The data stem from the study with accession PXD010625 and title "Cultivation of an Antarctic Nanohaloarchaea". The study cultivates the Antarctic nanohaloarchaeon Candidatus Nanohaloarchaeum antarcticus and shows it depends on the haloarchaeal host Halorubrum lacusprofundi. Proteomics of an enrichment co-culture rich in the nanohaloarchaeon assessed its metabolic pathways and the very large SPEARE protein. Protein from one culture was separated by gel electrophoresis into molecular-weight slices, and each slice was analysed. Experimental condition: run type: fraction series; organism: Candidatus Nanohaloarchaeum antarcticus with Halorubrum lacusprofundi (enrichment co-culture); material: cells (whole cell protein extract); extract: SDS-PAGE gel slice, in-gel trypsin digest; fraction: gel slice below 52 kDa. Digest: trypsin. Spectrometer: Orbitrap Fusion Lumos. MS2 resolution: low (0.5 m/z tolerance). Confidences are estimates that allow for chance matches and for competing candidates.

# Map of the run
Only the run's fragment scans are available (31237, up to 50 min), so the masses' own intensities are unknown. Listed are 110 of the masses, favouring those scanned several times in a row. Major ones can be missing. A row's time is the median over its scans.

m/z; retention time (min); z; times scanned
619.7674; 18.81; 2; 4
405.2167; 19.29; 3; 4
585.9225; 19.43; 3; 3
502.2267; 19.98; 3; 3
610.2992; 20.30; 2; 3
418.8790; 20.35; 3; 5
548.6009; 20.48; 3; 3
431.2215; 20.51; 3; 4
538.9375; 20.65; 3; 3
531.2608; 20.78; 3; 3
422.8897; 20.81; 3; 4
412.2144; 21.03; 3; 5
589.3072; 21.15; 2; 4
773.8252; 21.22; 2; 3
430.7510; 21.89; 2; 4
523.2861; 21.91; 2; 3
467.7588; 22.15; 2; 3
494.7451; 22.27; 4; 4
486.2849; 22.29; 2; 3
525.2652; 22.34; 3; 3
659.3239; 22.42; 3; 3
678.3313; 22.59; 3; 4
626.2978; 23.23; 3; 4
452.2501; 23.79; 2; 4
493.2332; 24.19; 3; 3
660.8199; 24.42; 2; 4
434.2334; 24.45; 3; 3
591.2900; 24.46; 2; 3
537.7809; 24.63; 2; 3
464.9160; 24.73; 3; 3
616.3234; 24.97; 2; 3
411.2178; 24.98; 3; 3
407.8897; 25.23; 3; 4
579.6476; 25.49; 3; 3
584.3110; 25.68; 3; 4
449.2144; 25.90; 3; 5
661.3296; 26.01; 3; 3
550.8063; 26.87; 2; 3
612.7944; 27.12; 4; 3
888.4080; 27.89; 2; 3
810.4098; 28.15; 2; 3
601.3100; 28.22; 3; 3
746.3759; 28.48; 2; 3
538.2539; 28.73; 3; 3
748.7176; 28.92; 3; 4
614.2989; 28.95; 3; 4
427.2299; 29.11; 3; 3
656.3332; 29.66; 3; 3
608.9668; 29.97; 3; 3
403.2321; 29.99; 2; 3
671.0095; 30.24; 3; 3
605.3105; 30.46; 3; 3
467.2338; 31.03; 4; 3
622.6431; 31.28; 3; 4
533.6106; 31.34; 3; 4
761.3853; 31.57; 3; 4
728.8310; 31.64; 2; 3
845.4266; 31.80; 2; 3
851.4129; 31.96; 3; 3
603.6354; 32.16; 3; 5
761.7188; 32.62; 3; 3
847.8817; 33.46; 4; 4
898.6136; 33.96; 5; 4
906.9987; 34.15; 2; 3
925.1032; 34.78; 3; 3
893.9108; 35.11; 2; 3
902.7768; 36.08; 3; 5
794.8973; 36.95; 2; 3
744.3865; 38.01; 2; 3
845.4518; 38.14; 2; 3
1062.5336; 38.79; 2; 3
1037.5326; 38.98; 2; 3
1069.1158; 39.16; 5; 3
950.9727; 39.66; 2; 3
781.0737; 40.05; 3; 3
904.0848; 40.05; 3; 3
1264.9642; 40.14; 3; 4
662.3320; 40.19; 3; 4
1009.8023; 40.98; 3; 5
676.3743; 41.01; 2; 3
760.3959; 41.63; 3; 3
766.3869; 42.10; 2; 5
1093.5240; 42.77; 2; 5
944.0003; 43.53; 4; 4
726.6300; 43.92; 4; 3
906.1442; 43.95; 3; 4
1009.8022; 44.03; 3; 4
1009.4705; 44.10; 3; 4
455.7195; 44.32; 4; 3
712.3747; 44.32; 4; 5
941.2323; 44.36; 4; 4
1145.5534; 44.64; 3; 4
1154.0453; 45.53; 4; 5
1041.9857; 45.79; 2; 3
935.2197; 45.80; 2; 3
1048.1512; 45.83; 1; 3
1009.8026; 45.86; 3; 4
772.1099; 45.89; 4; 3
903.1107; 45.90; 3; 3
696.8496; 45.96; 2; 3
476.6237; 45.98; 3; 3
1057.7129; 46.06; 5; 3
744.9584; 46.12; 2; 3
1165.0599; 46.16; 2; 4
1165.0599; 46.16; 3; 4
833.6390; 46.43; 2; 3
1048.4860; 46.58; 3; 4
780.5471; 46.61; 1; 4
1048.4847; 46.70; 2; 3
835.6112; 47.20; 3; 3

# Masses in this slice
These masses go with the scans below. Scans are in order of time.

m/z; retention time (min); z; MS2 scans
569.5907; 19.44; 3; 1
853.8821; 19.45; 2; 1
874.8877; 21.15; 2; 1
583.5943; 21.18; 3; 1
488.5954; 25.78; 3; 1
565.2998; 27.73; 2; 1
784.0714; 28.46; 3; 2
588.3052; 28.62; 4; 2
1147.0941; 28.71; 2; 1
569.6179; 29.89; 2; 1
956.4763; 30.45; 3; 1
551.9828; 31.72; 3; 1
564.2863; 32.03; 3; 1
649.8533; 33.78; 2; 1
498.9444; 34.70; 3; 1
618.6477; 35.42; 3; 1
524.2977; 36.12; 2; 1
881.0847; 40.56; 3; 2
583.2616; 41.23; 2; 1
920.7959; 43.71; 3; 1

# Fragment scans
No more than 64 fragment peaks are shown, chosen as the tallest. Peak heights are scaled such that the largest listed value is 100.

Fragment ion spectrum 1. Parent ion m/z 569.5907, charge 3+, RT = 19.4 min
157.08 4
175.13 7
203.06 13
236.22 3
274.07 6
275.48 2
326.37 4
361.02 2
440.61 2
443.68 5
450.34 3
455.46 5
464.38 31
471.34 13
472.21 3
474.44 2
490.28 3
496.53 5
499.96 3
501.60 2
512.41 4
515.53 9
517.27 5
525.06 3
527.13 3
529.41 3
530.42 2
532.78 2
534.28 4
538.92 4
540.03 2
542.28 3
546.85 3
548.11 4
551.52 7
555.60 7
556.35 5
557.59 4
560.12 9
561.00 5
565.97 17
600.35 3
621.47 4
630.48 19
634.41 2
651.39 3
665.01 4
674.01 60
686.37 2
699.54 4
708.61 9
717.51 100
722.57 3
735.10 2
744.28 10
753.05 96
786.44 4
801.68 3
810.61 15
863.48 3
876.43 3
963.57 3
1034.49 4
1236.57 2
Call: SDASSETSRGEEPAGAR
Certainty: high, 99%
Interpreted peaks: y1-H2O at 157.08 | b2 at 203.06 | b3 at 274.07 | b4 at 361.02 | y5 at 471.34 | y5 M+1 at 472.21 | y10++ at 515.53 | b6-NH3 at 560.12 | y11++ at 565.97 | y6 at 600.35 | y12++ at 630.48 | y13++ at 674.01 | y14-H2O++ at 708.61 | y14++ at 717.51 | y15-H2O++ or y15-NH3++ at 744.28 | y15++ at 753.05 | y8 at 786.44 | y16++ at 810.61 | b12 at 1236.57

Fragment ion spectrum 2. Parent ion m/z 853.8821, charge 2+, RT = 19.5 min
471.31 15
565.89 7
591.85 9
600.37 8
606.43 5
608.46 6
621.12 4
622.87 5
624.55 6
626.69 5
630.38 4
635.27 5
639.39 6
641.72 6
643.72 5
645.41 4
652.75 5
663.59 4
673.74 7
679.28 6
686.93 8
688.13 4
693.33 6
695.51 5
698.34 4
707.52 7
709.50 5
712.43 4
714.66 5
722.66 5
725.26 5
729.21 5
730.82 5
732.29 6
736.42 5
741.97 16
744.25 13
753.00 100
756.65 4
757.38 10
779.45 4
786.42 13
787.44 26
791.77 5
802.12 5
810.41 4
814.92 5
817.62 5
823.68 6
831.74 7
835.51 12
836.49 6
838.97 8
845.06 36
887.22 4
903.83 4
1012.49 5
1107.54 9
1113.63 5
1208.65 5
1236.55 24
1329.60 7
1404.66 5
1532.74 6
Same neutral mass as scan 1, in a different charge state and at about the same time. The peaks in common include scan 1's b12, y5, y6, y8, y11++, y12++, y15++ and y16++.
Call: SDASSETSRGEEPAGAR
Certainty: high, 99%
Interpreted peaks: y5 at 471.31 | y11++ at 565.89 | y6 at 600.37 | y12++ at 630.38 | y7-NH3 at 712.43 | y15++ at 753.00 | y8 at 786.42 | y16++ at 810.41 | p-H2O++ at 845.06 | y10-NH3 at 1012.49 | b11 at 1107.54 | y11-NH3 at 1113.63 | b12 at 1236.55 | y13-NH3 at 1329.60 | b14 at 1404.66 | b16 at 1532.74

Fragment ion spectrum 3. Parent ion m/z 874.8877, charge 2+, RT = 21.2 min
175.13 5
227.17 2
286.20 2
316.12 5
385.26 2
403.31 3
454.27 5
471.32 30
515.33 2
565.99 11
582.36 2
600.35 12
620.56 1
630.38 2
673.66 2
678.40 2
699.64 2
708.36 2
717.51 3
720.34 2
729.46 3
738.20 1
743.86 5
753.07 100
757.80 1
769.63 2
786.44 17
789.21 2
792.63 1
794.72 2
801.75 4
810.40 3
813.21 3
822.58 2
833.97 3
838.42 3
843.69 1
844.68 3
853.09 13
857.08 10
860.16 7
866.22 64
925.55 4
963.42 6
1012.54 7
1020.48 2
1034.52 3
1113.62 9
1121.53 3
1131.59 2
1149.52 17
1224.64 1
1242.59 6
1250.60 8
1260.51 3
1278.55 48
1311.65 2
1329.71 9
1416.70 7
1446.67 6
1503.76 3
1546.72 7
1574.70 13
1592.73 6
Against scan 1, the neutral mass is about 42.01 Da heavier. The peaks in common include scan 1's y5, y6, y8, y11++, y12++, y14++, y15++ and y16++. Moved by the same mass: that scan's b3 to 316.12, b4 to 403.31, b12 to 1278.55.
Call: [Acetyl]-SDASSETSRGEEPAGAR
Certainty: high, 99%
Interpreted peaks: y1 at 175.13 | b3 at 316.12 | b4-H2O at 385.26 | b4 at 403.31 | y5-NH3 at 454.27 | y5 at 471.32 | y11++ at 565.99 | y6-H2O at 582.36 | y6 at 600.35 | y12++ at 630.38 | y14++ at 717.51 | b7 at 720.34 | y7 at 729.46 | y15++ at 753.07 | y8 at 786.44 | y16++ at 810.40 | p-H2O++ at 866.22 | y9-NH3 at 925.55 | b9 at 963.42 | y10-NH3 at 1012.54 | b10 at 1020.48 | y11-NH3 at 1113.62 | a11 at 1121.53 | b11-H2O at 1131.59 | b11 at 1149.52 | y12-NH3 at 1242.59 | a12 at 1250.60 | b12-H2O at 1260.51 | b12 at 1278.55 | y13-NH3 at 1329.71 | y14-NH3 at 1416.70 | b14 at 1446.67 | b15 at 1503.76 | a16 at 1546.72 | b16 at 1574.70

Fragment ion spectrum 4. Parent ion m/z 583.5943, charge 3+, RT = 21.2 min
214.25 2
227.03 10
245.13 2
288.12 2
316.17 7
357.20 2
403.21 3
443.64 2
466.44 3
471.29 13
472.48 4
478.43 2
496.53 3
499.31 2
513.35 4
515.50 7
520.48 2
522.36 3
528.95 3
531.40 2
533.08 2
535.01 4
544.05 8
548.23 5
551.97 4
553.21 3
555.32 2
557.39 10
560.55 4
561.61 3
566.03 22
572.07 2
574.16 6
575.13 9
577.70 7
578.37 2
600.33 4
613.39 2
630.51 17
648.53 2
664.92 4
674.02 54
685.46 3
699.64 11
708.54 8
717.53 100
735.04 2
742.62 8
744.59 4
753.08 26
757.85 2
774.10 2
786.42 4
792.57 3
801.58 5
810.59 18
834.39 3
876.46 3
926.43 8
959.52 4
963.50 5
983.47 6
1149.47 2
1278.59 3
The same neutral mass as scan 3, at another charge and at about the same time. Shared peaks include scan 3's y5, y6, y8, y11++, y12++, y14++, y15++ and y16++.
Call: [Acetyl]-SDASSETSRGEEPAGAR
Certainty: high, 99%
Interpreted peaks: b2-H2O at 227.03 | b2 at 245.13 | a3 at 288.12 | b3 at 316.17 | b4 at 403.21 | y5 at 471.29 | y5 M+1 at 472.48 | y10++ at 515.50 | y11++ at 566.03 | b11++ at 575.13 | y6 at 600.33 | y12++ at 630.51 | y13++ at 674.02 | y14-H2O++ at 708.54 | y14++ at 717.53 | y15++ at 753.08 | y8 at 786.42 | y16++ at 810.59 | b9 at 963.50 | b11 at 1149.47 | b12 at 1278.59

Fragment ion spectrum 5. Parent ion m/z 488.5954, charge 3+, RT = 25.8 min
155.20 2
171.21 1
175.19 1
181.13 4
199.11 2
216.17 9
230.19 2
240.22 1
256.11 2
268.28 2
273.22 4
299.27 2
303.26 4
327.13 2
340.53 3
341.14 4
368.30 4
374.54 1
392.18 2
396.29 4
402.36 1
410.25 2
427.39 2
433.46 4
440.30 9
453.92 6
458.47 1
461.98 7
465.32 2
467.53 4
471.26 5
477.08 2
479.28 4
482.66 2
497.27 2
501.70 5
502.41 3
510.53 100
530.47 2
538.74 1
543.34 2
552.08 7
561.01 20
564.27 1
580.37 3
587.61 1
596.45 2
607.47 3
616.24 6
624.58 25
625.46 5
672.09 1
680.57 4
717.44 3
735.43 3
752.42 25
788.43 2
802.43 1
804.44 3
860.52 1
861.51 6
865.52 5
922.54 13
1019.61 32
Call: SQGATPGIQLAHAGR
Certainty: high, 99%
Interpreted peaks: b2-NH3 at 199.11 | b2 at 216.17 | b3 at 273.22 | y3 at 303.26 | y8++ at 433.46 | y4 at 440.30 | y9++ at 461.98 | y10++ at 510.53 | y11++ at 561.01 | y6-NH3 at 607.47 | y6 or y13++ at 624.58 | y7-NH3 at 735.43 | y7 at 752.42 | y8 at 865.52 | y9 at 922.54 | y10 at 1019.61

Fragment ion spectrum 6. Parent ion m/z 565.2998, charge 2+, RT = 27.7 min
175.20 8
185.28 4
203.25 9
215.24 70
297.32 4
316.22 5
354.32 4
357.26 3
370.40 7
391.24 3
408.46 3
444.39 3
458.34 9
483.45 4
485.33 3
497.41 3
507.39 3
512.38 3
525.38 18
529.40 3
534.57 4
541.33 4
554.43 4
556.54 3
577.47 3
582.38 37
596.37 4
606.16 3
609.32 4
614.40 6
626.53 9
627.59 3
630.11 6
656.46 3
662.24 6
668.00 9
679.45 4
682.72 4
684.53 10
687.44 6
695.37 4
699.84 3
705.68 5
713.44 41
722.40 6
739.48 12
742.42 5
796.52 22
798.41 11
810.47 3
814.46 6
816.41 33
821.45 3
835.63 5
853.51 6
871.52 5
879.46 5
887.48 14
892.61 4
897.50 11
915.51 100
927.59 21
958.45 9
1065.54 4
Call: TTMGPAKEVPV
Certainty: fairly high, 95%
Interpreted peaks: a2 at 175.20 | b2-H2O at 185.28 | b2 at 203.25 | y2 at 215.24 | b3-H2O at 316.22 | y7++ at 370.40 | b4 at 391.24 | b9++ at 458.34 | b6-H2O at 541.33 | y5-NH3 at 554.43 | b7 at 687.44 | y7-NH3 at 722.40 | y7 at 739.48 | y8 at 796.52 | b8-H2O at 798.41 | b8 at 816.41 | a9 at 887.48 | b9-H2O at 897.50 | b9 at 915.51 | y9 at 927.59

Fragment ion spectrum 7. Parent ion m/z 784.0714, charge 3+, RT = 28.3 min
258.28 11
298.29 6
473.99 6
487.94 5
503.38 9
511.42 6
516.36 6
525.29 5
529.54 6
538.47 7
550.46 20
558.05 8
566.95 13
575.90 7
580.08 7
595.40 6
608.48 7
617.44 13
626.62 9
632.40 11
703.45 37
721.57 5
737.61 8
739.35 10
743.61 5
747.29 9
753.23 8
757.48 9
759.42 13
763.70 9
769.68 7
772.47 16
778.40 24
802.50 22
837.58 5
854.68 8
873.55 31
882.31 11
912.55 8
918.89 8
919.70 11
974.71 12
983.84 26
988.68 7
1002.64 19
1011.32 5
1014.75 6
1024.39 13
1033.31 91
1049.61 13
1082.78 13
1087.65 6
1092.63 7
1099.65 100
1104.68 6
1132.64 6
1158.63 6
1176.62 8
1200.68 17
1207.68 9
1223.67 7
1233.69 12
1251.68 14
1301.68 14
Call: [Carbamidomethyl]-EVVEERLHTTPEAVAELNTR
Certainty: low, 40%
Close rivals: E[Carbamidomethyl]VVEERLHTTPEAVAELNTR (very low, 35%)
Interpreted peaks for the first candidate: a2 or y2-H2O at 258.28 | y4 at 503.38 | b8++ at 525.29 | y10++ at 550.46 | b9++ at 575.90 | b10-H2O++ at 617.44 | b10++ at 626.62 | y5 at 632.40 | y6 at 703.45 | b12++ at 739.35 | p-H2O+++ at 778.40 | y7 at 802.50 | y15++ at 854.68 | y8 at 873.55 | b7 at 912.55 | y16++ at 918.89 | y17-H2O++ at 974.71 | y17++ at 983.84 | y9 at 1002.64 | y18++ at 1033.31 | b8 at 1049.61 | y19++ at 1082.78 | y10 at 1099.65 | b9-H2O at 1132.64 | y11 at 1200.68 | b10-H2O at 1233.69 | b10 at 1251.68 | y12 at 1301.68

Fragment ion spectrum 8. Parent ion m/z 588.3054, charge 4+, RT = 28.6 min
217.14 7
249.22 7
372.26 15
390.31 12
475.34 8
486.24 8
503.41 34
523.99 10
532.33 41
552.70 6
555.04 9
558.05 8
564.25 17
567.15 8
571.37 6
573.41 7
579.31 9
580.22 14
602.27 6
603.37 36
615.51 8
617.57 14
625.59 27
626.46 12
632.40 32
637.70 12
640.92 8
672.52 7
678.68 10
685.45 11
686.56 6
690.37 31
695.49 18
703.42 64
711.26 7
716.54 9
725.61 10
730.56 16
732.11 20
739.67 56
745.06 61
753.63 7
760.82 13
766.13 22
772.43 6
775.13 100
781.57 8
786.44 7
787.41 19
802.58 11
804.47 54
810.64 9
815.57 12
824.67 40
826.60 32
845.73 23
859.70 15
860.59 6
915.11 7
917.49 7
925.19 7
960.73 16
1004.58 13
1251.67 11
Call: [Carbamidomethyl]-EVVEERLHTTPEAVAELNTR
Certainty: very low, 10%
Close rivals: EVVEERLH[Carbamidomethyl]TTPEAVAELNTR (very low, 10%); EVVE[Carbamidomethyl]ERLHTTPEAVAELNTR (very low, 5%); EVVEE[Carbamidomethyl]RLHTTPEAVAELNTR (very low, 5%)
Interpreted peaks for the first candidate: y3-H2O at 372.26 | y3 at 390.31 | y4-NH3 or a4 at 486.24 | y4 at 503.41 | b10-H2O++ at 617.57 | y5 at 632.40 | y6-H2O at 685.45 | y6-H2O M+1 at 686.56 | y6 at 703.42 | b12-H2O++ at 730.56 | b12++ at 739.67 | b13-H2O++ at 766.13 | b13++ at 775.13 | b6-H2O at 781.57 | y7 at 802.58 | b14-H2O++ at 815.57 | b14++ at 824.67 | y15-H2O++ at 845.73 | b10 at 1251.67

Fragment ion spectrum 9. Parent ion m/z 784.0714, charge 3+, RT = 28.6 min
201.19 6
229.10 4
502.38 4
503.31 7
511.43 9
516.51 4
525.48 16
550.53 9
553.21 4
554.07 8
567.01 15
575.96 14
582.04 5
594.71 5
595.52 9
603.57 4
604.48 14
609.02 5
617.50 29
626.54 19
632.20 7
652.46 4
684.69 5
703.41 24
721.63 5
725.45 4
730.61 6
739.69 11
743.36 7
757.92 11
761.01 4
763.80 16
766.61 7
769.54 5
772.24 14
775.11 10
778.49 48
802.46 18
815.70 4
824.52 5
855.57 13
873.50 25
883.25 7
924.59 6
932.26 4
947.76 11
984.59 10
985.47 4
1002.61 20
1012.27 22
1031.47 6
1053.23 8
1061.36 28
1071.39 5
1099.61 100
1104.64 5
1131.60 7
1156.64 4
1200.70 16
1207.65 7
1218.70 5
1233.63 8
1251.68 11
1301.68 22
Call: EVVEERLH[Carbamidomethyl]TTPEAVAELNTR
Certainty: medium, 65%
Close rivals: EVVEE[Carbamidomethyl]RLHTTPEAVAELNTR (very low, 5%)
Interpreted peaks for the first candidate: a2 at 201.19 | b2 at 229.10 | y4 at 503.31 | b8++ at 525.48 | y10++ at 550.53 | b9++ at 575.96 | b10-H2O++ at 617.50 | b10++ at 626.54 | y6 at 703.41 | b6-NH3 at 725.45 | b12++ or y13-H2O++ at 739.69 | b13++ at 775.11 | p-H2O+++ at 778.49 | y7 at 802.46 | b14++ at 824.52 | b7 at 855.57 | y8 at 873.50 | y15++ at 883.25 | b16++ at 924.59 | y16++ at 947.76 | y9-H2O at 984.59 | y9-H2O M+1 at 985.47 | y9 at 1002.61 | y17++ at 1012.27 | b8-H2O at 1031.47 | y18++ at 1061.36 | y10 at 1099.61 | y11 at 1200.70 | b10-H2O at 1233.63 | b10 at 1251.68 | y12 at 1301.68

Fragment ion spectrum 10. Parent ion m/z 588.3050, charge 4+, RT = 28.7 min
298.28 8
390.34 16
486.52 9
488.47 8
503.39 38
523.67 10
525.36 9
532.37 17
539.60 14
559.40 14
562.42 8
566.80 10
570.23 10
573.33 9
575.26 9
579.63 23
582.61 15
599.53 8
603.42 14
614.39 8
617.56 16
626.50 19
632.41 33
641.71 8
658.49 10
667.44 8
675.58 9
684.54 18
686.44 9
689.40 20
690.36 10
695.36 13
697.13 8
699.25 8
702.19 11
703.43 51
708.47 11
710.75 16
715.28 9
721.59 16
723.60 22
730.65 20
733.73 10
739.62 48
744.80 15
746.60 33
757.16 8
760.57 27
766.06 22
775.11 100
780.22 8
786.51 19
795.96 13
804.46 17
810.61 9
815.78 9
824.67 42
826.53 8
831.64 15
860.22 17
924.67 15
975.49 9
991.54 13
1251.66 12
Call: EVVEERLH[Carbamidomethyl]TTPEAVAELNTR
Certainty: very low, 30%
Close rivals: [Carbamidomethyl]-EVVEERLHTTPEAVAELNTR (very low, 10%); EVVE[Carbamidomethyl]ERLHTTPEAVAELNTR (very low, 10%); EVVEE[Carbamidomethyl]RLHTTPEAVAELNTR (very low, 10%)
Interpreted peaks for the first candidate: y3 at 390.34 | y4 at 503.39 | b8++ at 525.36 | y5-H2O at 614.39 | b10-H2O++ at 617.56 | b10++ at 626.50 | y5 at 632.41 | y6 at 703.43 | b12-H2O++ at 730.65 | b12++ at 739.62 | b13-H2O++ at 766.06 | b13++ at 775.11 | b14++ at 824.67 | b15++ at 860.22 | b16++ at 924.67 | b10 at 1251.66

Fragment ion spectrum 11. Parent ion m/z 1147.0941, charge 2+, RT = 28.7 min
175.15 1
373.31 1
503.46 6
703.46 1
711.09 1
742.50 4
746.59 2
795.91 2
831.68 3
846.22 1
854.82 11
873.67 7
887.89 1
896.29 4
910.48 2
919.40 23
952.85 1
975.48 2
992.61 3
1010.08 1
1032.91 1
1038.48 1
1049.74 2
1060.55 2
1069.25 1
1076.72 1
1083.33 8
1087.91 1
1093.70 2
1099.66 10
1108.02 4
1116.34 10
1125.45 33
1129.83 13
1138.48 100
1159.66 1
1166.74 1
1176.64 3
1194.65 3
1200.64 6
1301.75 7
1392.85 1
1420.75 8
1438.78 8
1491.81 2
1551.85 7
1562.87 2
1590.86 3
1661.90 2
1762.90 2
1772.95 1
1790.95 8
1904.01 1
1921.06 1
Call: EVVEERLHTTPEAVAELNTR
Certainty: high, 99%
Interpreted peaks: y1 at 175.15 | y4 at 503.46 | y6 at 703.46 | b6 at 742.50 | b14++ at 795.91 | b15++ at 831.68 | y15++ at 854.82 | y8 at 873.67 | b16++ at 896.29 | y16++ at 919.40 | b8 at 992.61 | y10 at 1099.66 | p-H2O++ at 1138.48 | b10-H2O at 1176.64 | b10 at 1194.65 | y11 at 1200.64 | y12 at 1301.75 | b12 at 1420.75 | y13 at 1438.78 | b13 at 1491.81 | y14 at 1551.85 | b14 at 1590.86 | b15 at 1661.90 | b16-H2O at 1772.95 | b16 at 1790.95 | b17 at 1904.01

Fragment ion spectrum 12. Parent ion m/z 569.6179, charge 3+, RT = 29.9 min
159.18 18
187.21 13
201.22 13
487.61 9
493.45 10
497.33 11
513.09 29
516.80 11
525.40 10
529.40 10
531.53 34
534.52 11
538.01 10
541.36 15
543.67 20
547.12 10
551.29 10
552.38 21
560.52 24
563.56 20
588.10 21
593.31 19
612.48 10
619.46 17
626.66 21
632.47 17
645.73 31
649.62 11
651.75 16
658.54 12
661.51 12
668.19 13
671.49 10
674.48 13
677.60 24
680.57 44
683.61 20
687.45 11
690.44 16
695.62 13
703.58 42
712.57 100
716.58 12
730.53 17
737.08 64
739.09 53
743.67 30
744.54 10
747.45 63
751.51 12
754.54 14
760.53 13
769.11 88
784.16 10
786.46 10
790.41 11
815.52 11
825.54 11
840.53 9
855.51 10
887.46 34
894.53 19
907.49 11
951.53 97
Call: AVLGDM[Oxidation]ELDDTLSRR
Certainty: low, 50%
Close rivals: AVIGDM[Oxidation]ELDDTLSRR (low, 50%)
Interpreted peaks for the first candidate: b10-H2O++ at 529.40 | y4 at 531.53 | y10++ at 626.66 | y5 at 632.47 | b12++ at 645.73 | y12++ at 712.57 | y6 at 747.45 | y13++ at 769.11

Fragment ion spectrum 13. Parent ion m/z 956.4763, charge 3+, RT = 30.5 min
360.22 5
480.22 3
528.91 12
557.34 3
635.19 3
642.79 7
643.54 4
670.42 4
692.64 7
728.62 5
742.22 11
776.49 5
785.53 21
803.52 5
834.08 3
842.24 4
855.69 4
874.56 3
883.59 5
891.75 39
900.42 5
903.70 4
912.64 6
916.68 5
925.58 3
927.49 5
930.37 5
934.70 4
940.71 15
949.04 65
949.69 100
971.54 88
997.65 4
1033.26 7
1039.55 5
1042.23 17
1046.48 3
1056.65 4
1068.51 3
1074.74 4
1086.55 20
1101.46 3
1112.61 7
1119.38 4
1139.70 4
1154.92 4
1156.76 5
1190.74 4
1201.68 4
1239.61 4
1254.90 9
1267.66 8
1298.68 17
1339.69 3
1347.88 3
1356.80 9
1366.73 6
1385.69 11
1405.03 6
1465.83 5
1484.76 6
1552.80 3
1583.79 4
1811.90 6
Call: RLSAELDRDVEVVSPDDPATAAAEGAGR
Certainty: high, 99%
Interpreted peaks: y4 at 360.22 | b9++ at 528.91 | b5 at 557.34 | b6 at 670.42 | b13++ at 742.22 | b14-H2O++ at 776.49 | b7 or b14++ at 785.53 | y9 at 803.52 | b15++ at 834.08 | y10 at 874.56 | b16++ at 891.75 | b17++ at 949.04 | y11 at 971.54 | b18++ at 997.65 | b9-NH3 at 1039.55 | y21++ at 1042.23 | b9 at 1056.65 | y12-H2O at 1068.51 | y12 at 1086.55 | y13 at 1201.68 | b24++ at 1254.90 | b11-NH3 at 1267.66 | y14 at 1298.68 | b12-NH3 at 1366.73 | y15 at 1385.69 | b13-NH3 at 1465.83 | y16 at 1484.76 | b14-NH3 at 1552.80 | y17 at 1583.79 | y19 at 1811.90

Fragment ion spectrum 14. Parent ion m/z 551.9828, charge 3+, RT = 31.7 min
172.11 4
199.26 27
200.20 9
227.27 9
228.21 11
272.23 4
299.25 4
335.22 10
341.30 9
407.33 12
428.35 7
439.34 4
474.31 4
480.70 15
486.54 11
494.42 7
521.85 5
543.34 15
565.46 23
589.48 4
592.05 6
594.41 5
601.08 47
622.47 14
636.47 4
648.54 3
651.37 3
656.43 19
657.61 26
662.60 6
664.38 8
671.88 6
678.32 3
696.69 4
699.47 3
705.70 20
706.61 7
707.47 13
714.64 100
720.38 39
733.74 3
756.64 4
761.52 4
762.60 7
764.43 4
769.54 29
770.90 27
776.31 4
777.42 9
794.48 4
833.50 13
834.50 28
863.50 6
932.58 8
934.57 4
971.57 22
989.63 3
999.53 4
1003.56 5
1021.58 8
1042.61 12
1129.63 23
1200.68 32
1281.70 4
Call: IINIASAHGLVASPYK
Certainty: high, 99%
Interpreted peaks: a2 at 199.26 | b2 at 227.27 | b3 at 341.30 | y3 at 407.33 | b9++ at 439.34 | y9++ at 486.54 | y4 at 494.42 | y10++ at 521.85 | y11++ or y5 at 565.46 | b6-H2O at 594.41 | y12++ at 601.08 | y13-H2O++ at 648.54 | y13++ at 657.61 | y6 at 664.38 | y14++ at 714.64 | y15++ at 770.90 | y7 at 777.42 | y8 at 834.50 | y9 at 971.57 | y10 at 1042.61 | y11 at 1129.63 | y12 at 1200.68

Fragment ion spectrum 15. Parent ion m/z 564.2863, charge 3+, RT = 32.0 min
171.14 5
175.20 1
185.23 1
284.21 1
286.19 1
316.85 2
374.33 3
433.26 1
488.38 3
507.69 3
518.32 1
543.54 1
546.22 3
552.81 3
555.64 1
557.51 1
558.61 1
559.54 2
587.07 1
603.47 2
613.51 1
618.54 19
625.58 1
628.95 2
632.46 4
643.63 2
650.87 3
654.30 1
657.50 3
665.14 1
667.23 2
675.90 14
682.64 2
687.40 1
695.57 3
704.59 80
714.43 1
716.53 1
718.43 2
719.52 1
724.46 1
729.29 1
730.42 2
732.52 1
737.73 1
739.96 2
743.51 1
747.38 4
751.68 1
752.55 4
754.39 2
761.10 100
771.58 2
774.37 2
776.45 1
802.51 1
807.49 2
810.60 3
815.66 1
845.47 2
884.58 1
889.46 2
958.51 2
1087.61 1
Call: AVLGDMELDDTLSRR
Certainty: low, 50%
Close rivals: AVIGDMELDDTLSRR (low, 50%)
Interpreted peaks for the first candidate: b2 at 171.14 | y6++ at 374.33 | y8++ at 488.38 | y13+++ at 507.69 | y9++ at 552.81 | y10++ at 618.54 | y5 at 632.46 | y11++ at 675.90 | y12-H2O++ at 695.57 | y12++ at 704.59 | y6-NH3 at 730.42 | y6 at 747.38 | y13++ at 761.10 | y14++ at 810.60 | y7-NH3 at 845.47

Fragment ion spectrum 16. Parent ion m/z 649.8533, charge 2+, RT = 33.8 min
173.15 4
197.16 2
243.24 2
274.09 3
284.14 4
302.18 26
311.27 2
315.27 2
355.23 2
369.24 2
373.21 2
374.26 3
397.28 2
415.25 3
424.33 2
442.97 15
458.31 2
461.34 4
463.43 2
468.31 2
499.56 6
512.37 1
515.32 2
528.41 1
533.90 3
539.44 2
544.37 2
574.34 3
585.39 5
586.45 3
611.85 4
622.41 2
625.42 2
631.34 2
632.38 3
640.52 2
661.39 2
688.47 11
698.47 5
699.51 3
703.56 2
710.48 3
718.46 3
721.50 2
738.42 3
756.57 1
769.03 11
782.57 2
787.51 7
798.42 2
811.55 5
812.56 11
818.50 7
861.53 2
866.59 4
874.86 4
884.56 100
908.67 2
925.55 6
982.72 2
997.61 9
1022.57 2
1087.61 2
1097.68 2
Call: DGELPVNLSGGLK
Certainty: high, 99%
Interpreted peaks: b2 at 173.15 | y2-NH3 at 243.24 | a3 at 274.09 | b3-H2O at 284.14 | b3 at 302.18 | y4 at 374.26 | b4 at 415.25 | y9++ at 442.97 | y5 at 461.34 | y10++ at 499.56 | y6 at 574.34 | y7 at 688.47 | y8 at 787.51 | y9-H2O at 866.59 | y9 at 884.56 | b9 at 925.55 | y10 at 997.61 | b11-NH3 at 1022.57

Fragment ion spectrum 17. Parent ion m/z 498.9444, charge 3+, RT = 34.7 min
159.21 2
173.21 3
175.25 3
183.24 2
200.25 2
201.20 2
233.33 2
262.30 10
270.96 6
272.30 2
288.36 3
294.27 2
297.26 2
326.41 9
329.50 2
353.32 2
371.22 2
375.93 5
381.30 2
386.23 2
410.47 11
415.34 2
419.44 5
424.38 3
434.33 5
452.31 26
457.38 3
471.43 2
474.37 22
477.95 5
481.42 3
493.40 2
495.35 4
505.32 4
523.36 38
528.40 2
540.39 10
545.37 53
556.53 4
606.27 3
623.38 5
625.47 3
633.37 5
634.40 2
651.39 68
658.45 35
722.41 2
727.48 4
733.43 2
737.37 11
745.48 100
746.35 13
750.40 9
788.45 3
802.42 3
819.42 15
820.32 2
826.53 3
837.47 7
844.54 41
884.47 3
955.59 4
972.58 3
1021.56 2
Call: HGVSAAQVSLAWLR
Certainty: high, 99%
Interpreted peaks: y1 at 175.25 | b6++ at 262.30 | y2 at 288.36 | b3 at 294.27 | b7++ at 326.41 | b8++ at 375.93 | b9-H2O++ at 410.47 | b9++ at 419.44 | b5-H2O at 434.33 | b5 at 452.31 | y3-NH3 at 457.38 | y3 at 474.37 | a6 at 495.35 | b6-H2O at 505.32 | b6 at 523.36 | y4 at 545.37 | b7-H2O at 633.37 | b7-H2O M+1 at 634.40 | b7 at 651.39 | y5 at 658.45 | y6-H2O at 727.48 | b8-NH3 at 733.43 | y6 at 745.48 | y6 M+1 at 746.35 | b8 at 750.40 | b9-H2O at 819.42 | b9-H2O M+1 at 820.32 | y7-H2O at 826.53 | b9 at 837.47 | y7 at 844.54 | y8-NH3 at 955.59 | y8 at 972.58 | b11 at 1021.56

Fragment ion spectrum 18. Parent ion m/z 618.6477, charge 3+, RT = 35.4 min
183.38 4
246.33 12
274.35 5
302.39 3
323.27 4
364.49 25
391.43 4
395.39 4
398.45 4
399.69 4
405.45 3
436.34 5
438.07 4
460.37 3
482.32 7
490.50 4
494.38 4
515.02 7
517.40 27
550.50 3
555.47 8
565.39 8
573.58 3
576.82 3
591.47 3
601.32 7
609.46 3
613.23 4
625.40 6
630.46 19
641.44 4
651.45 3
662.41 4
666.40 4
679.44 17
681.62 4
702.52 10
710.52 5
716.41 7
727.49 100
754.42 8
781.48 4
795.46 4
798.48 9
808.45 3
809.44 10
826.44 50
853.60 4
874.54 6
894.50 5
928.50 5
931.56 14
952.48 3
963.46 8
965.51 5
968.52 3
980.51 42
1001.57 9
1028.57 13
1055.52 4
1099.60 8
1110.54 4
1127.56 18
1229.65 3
Call: NAHLENFPGFPLGVDAR
Certainty: high, 99%
Interpreted peaks: y2 at 246.33 | b3 at 323.27 | y7++ at 364.49 | b4 at 436.34 | y8++ at 438.07 | y4 at 460.37 | y10++ at 515.02 | y5 at 517.40 | b5 at 565.39 | y6 at 630.46 | a6 at 651.45 | b6-NH3 at 662.41 | b6 at 679.44 | y7 at 727.49 | a7 at 798.48 | b7-H2O at 808.45 | b7-NH3 at 809.44 | b7 at 826.44 | y8 at 874.54 | y9 at 931.56 | b9-NH3 at 963.46 | b9 at 980.51 | y10 at 1028.57 | a10 at 1099.60 | b10-NH3 at 1110.54 | b10 at 1127.56

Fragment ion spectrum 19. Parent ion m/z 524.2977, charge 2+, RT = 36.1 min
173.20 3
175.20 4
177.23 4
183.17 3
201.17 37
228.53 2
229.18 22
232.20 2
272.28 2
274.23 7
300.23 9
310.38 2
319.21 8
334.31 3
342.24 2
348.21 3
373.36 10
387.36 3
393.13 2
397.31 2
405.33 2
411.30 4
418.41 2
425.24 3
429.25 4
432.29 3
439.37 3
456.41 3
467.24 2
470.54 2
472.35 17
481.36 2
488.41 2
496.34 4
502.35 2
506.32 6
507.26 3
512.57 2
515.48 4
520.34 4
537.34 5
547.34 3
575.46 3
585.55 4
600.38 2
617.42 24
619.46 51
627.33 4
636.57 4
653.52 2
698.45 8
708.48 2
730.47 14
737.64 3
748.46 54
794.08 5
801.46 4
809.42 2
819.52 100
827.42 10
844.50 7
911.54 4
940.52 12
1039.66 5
Call: DLAEFVVVR
Certainty: fairly high, 95%
Interpreted peaks: y1 at 175.20 | a2 at 201.17 | b2 at 229.18 | a3 at 272.28 | y2 at 274.23 | b3 at 300.23 | y3 at 373.36 | b4-H2O at 411.30 | b4 at 429.25 | y4 at 472.35 | y5 at 619.46 | y6-H2O at 730.47 | y6 at 748.46 | y7-H2O at 801.46 | y7 at 819.52

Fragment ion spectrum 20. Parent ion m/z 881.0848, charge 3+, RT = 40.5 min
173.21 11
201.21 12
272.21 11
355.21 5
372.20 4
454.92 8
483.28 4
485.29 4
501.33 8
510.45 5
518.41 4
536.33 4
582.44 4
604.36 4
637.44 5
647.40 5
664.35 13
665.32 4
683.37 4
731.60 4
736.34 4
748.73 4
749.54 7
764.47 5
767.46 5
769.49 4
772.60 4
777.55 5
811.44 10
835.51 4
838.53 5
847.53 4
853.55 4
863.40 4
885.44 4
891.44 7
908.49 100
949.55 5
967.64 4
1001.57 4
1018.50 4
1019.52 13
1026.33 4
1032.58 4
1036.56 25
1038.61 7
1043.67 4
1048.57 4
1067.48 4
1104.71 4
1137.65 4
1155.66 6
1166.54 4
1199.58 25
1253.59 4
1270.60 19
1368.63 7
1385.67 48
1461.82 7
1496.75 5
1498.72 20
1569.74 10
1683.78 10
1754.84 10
Call: unidentified

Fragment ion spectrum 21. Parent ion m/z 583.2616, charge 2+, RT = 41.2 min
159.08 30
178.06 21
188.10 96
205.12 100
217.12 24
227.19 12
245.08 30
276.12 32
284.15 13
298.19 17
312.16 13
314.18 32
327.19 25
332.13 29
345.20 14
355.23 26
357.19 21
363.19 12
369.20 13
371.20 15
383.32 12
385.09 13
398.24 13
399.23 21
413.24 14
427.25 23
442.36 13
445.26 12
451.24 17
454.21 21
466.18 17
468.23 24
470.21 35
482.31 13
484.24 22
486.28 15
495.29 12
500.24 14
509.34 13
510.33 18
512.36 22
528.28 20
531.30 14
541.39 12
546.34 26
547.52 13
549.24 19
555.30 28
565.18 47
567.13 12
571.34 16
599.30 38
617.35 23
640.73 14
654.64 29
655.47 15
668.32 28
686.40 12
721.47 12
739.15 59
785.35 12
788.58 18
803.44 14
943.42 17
Call: DESLTAWSAW
Certainty: high, 99%
Interpreted peaks: imm W at 159.08 | y1-NH3 at 188.10 | y1 at 205.12 | a2 at 217.12 | b2 at 245.08 | y2 at 276.12 | b3-H2O at 314.18 | b3 at 332.13 | y3-H2O at 345.20 | y3 at 363.19 | b4-H2O at 427.25 | b4 at 445.26 | b5-H2O at 528.28 | y4-H2O at 531.30 | b5 at 546.34 | y4 at 549.24 | b6-H2O at 599.30 | b6 at 617.35 | y6 at 721.47 | b7-H2O at 785.35 | b7 at 803.44 | b9-H2O at 943.42

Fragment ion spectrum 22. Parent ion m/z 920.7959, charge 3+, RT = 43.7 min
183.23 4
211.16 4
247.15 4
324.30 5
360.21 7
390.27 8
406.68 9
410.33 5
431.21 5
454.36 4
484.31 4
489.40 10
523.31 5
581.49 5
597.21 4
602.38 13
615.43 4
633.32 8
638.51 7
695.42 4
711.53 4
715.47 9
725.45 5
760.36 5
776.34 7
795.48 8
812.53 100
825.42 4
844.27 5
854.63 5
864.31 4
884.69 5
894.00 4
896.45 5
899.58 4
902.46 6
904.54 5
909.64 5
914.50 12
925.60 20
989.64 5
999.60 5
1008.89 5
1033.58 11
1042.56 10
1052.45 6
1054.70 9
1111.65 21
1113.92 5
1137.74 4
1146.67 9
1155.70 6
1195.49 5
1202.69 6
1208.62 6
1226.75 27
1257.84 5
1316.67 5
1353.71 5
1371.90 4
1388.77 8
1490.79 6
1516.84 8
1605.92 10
Call: MDLASDPLAQLDTYDGELPLLVTNR
Certainty: high, 99%
Interpreted peaks: b2 at 247.15 | b3 at 360.21 | y3 at 390.27 | y7++ at 406.68 | b4 at 431.21 | y4 at 489.40 | y5 at 602.38 | b6 at 633.32 | y12++ at 695.42 | y6 at 715.47 | y7 at 812.53 | b9-H2O at 896.45 | b17-H2O++ at 909.64 | b9 at 914.50 | y8 at 925.60 | b10 at 1042.56 | y9 at 1054.70 | y10 at 1111.65 | b11 at 1155.70 | y11-H2O at 1208.62 | y11 at 1226.75 | y23++ at 1257.84 | b13-H2O at 1353.71 | y13 at 1490.79 | b14-H2O at 1516.84 | y14 at 1605.92

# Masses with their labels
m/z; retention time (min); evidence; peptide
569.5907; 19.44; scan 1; SDASSETSRGEEPAGAR
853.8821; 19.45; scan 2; SDASSETSRGEEPAGAR
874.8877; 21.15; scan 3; [Acetyl]-SDASSETSRGEEPAGAR
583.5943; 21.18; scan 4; [Acetyl]-SDASSETSRGEEPAGAR
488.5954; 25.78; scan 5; SQGATPGIQLAHAGR
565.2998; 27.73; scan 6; TTMGPAKEVPV
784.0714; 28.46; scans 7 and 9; EVVEERLH[Carbamidomethyl]TTPEAVAELNTR (uncertain)
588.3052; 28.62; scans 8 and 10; EVVEERLH[Carbamidomethyl]TTPEAVAELNTR (only a guess)
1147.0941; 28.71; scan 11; EVVEERLHTTPEAVAELNTR
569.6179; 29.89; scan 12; AVLGDM[Oxidation]ELDDTLSRR (I or L uncertain)
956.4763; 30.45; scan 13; RLSAELDRDVEVVSPDDPATAAAEGAGR
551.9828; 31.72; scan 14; IINIASAHGLVASPYK
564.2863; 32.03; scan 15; AVLGDMELDDTLSRR (I or L uncertain)
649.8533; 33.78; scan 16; DGELPVNLSGGLK
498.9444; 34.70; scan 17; HGVSAAQVSLAWLR
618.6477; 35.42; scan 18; NAHLENFPGFPLGVDAR
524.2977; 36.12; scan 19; DLAEFVVVR
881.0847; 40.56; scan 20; unassigned
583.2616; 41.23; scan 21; DESLTAWSAW
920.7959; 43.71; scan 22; MDLASDPLAQLDTYDGELPLLVTNR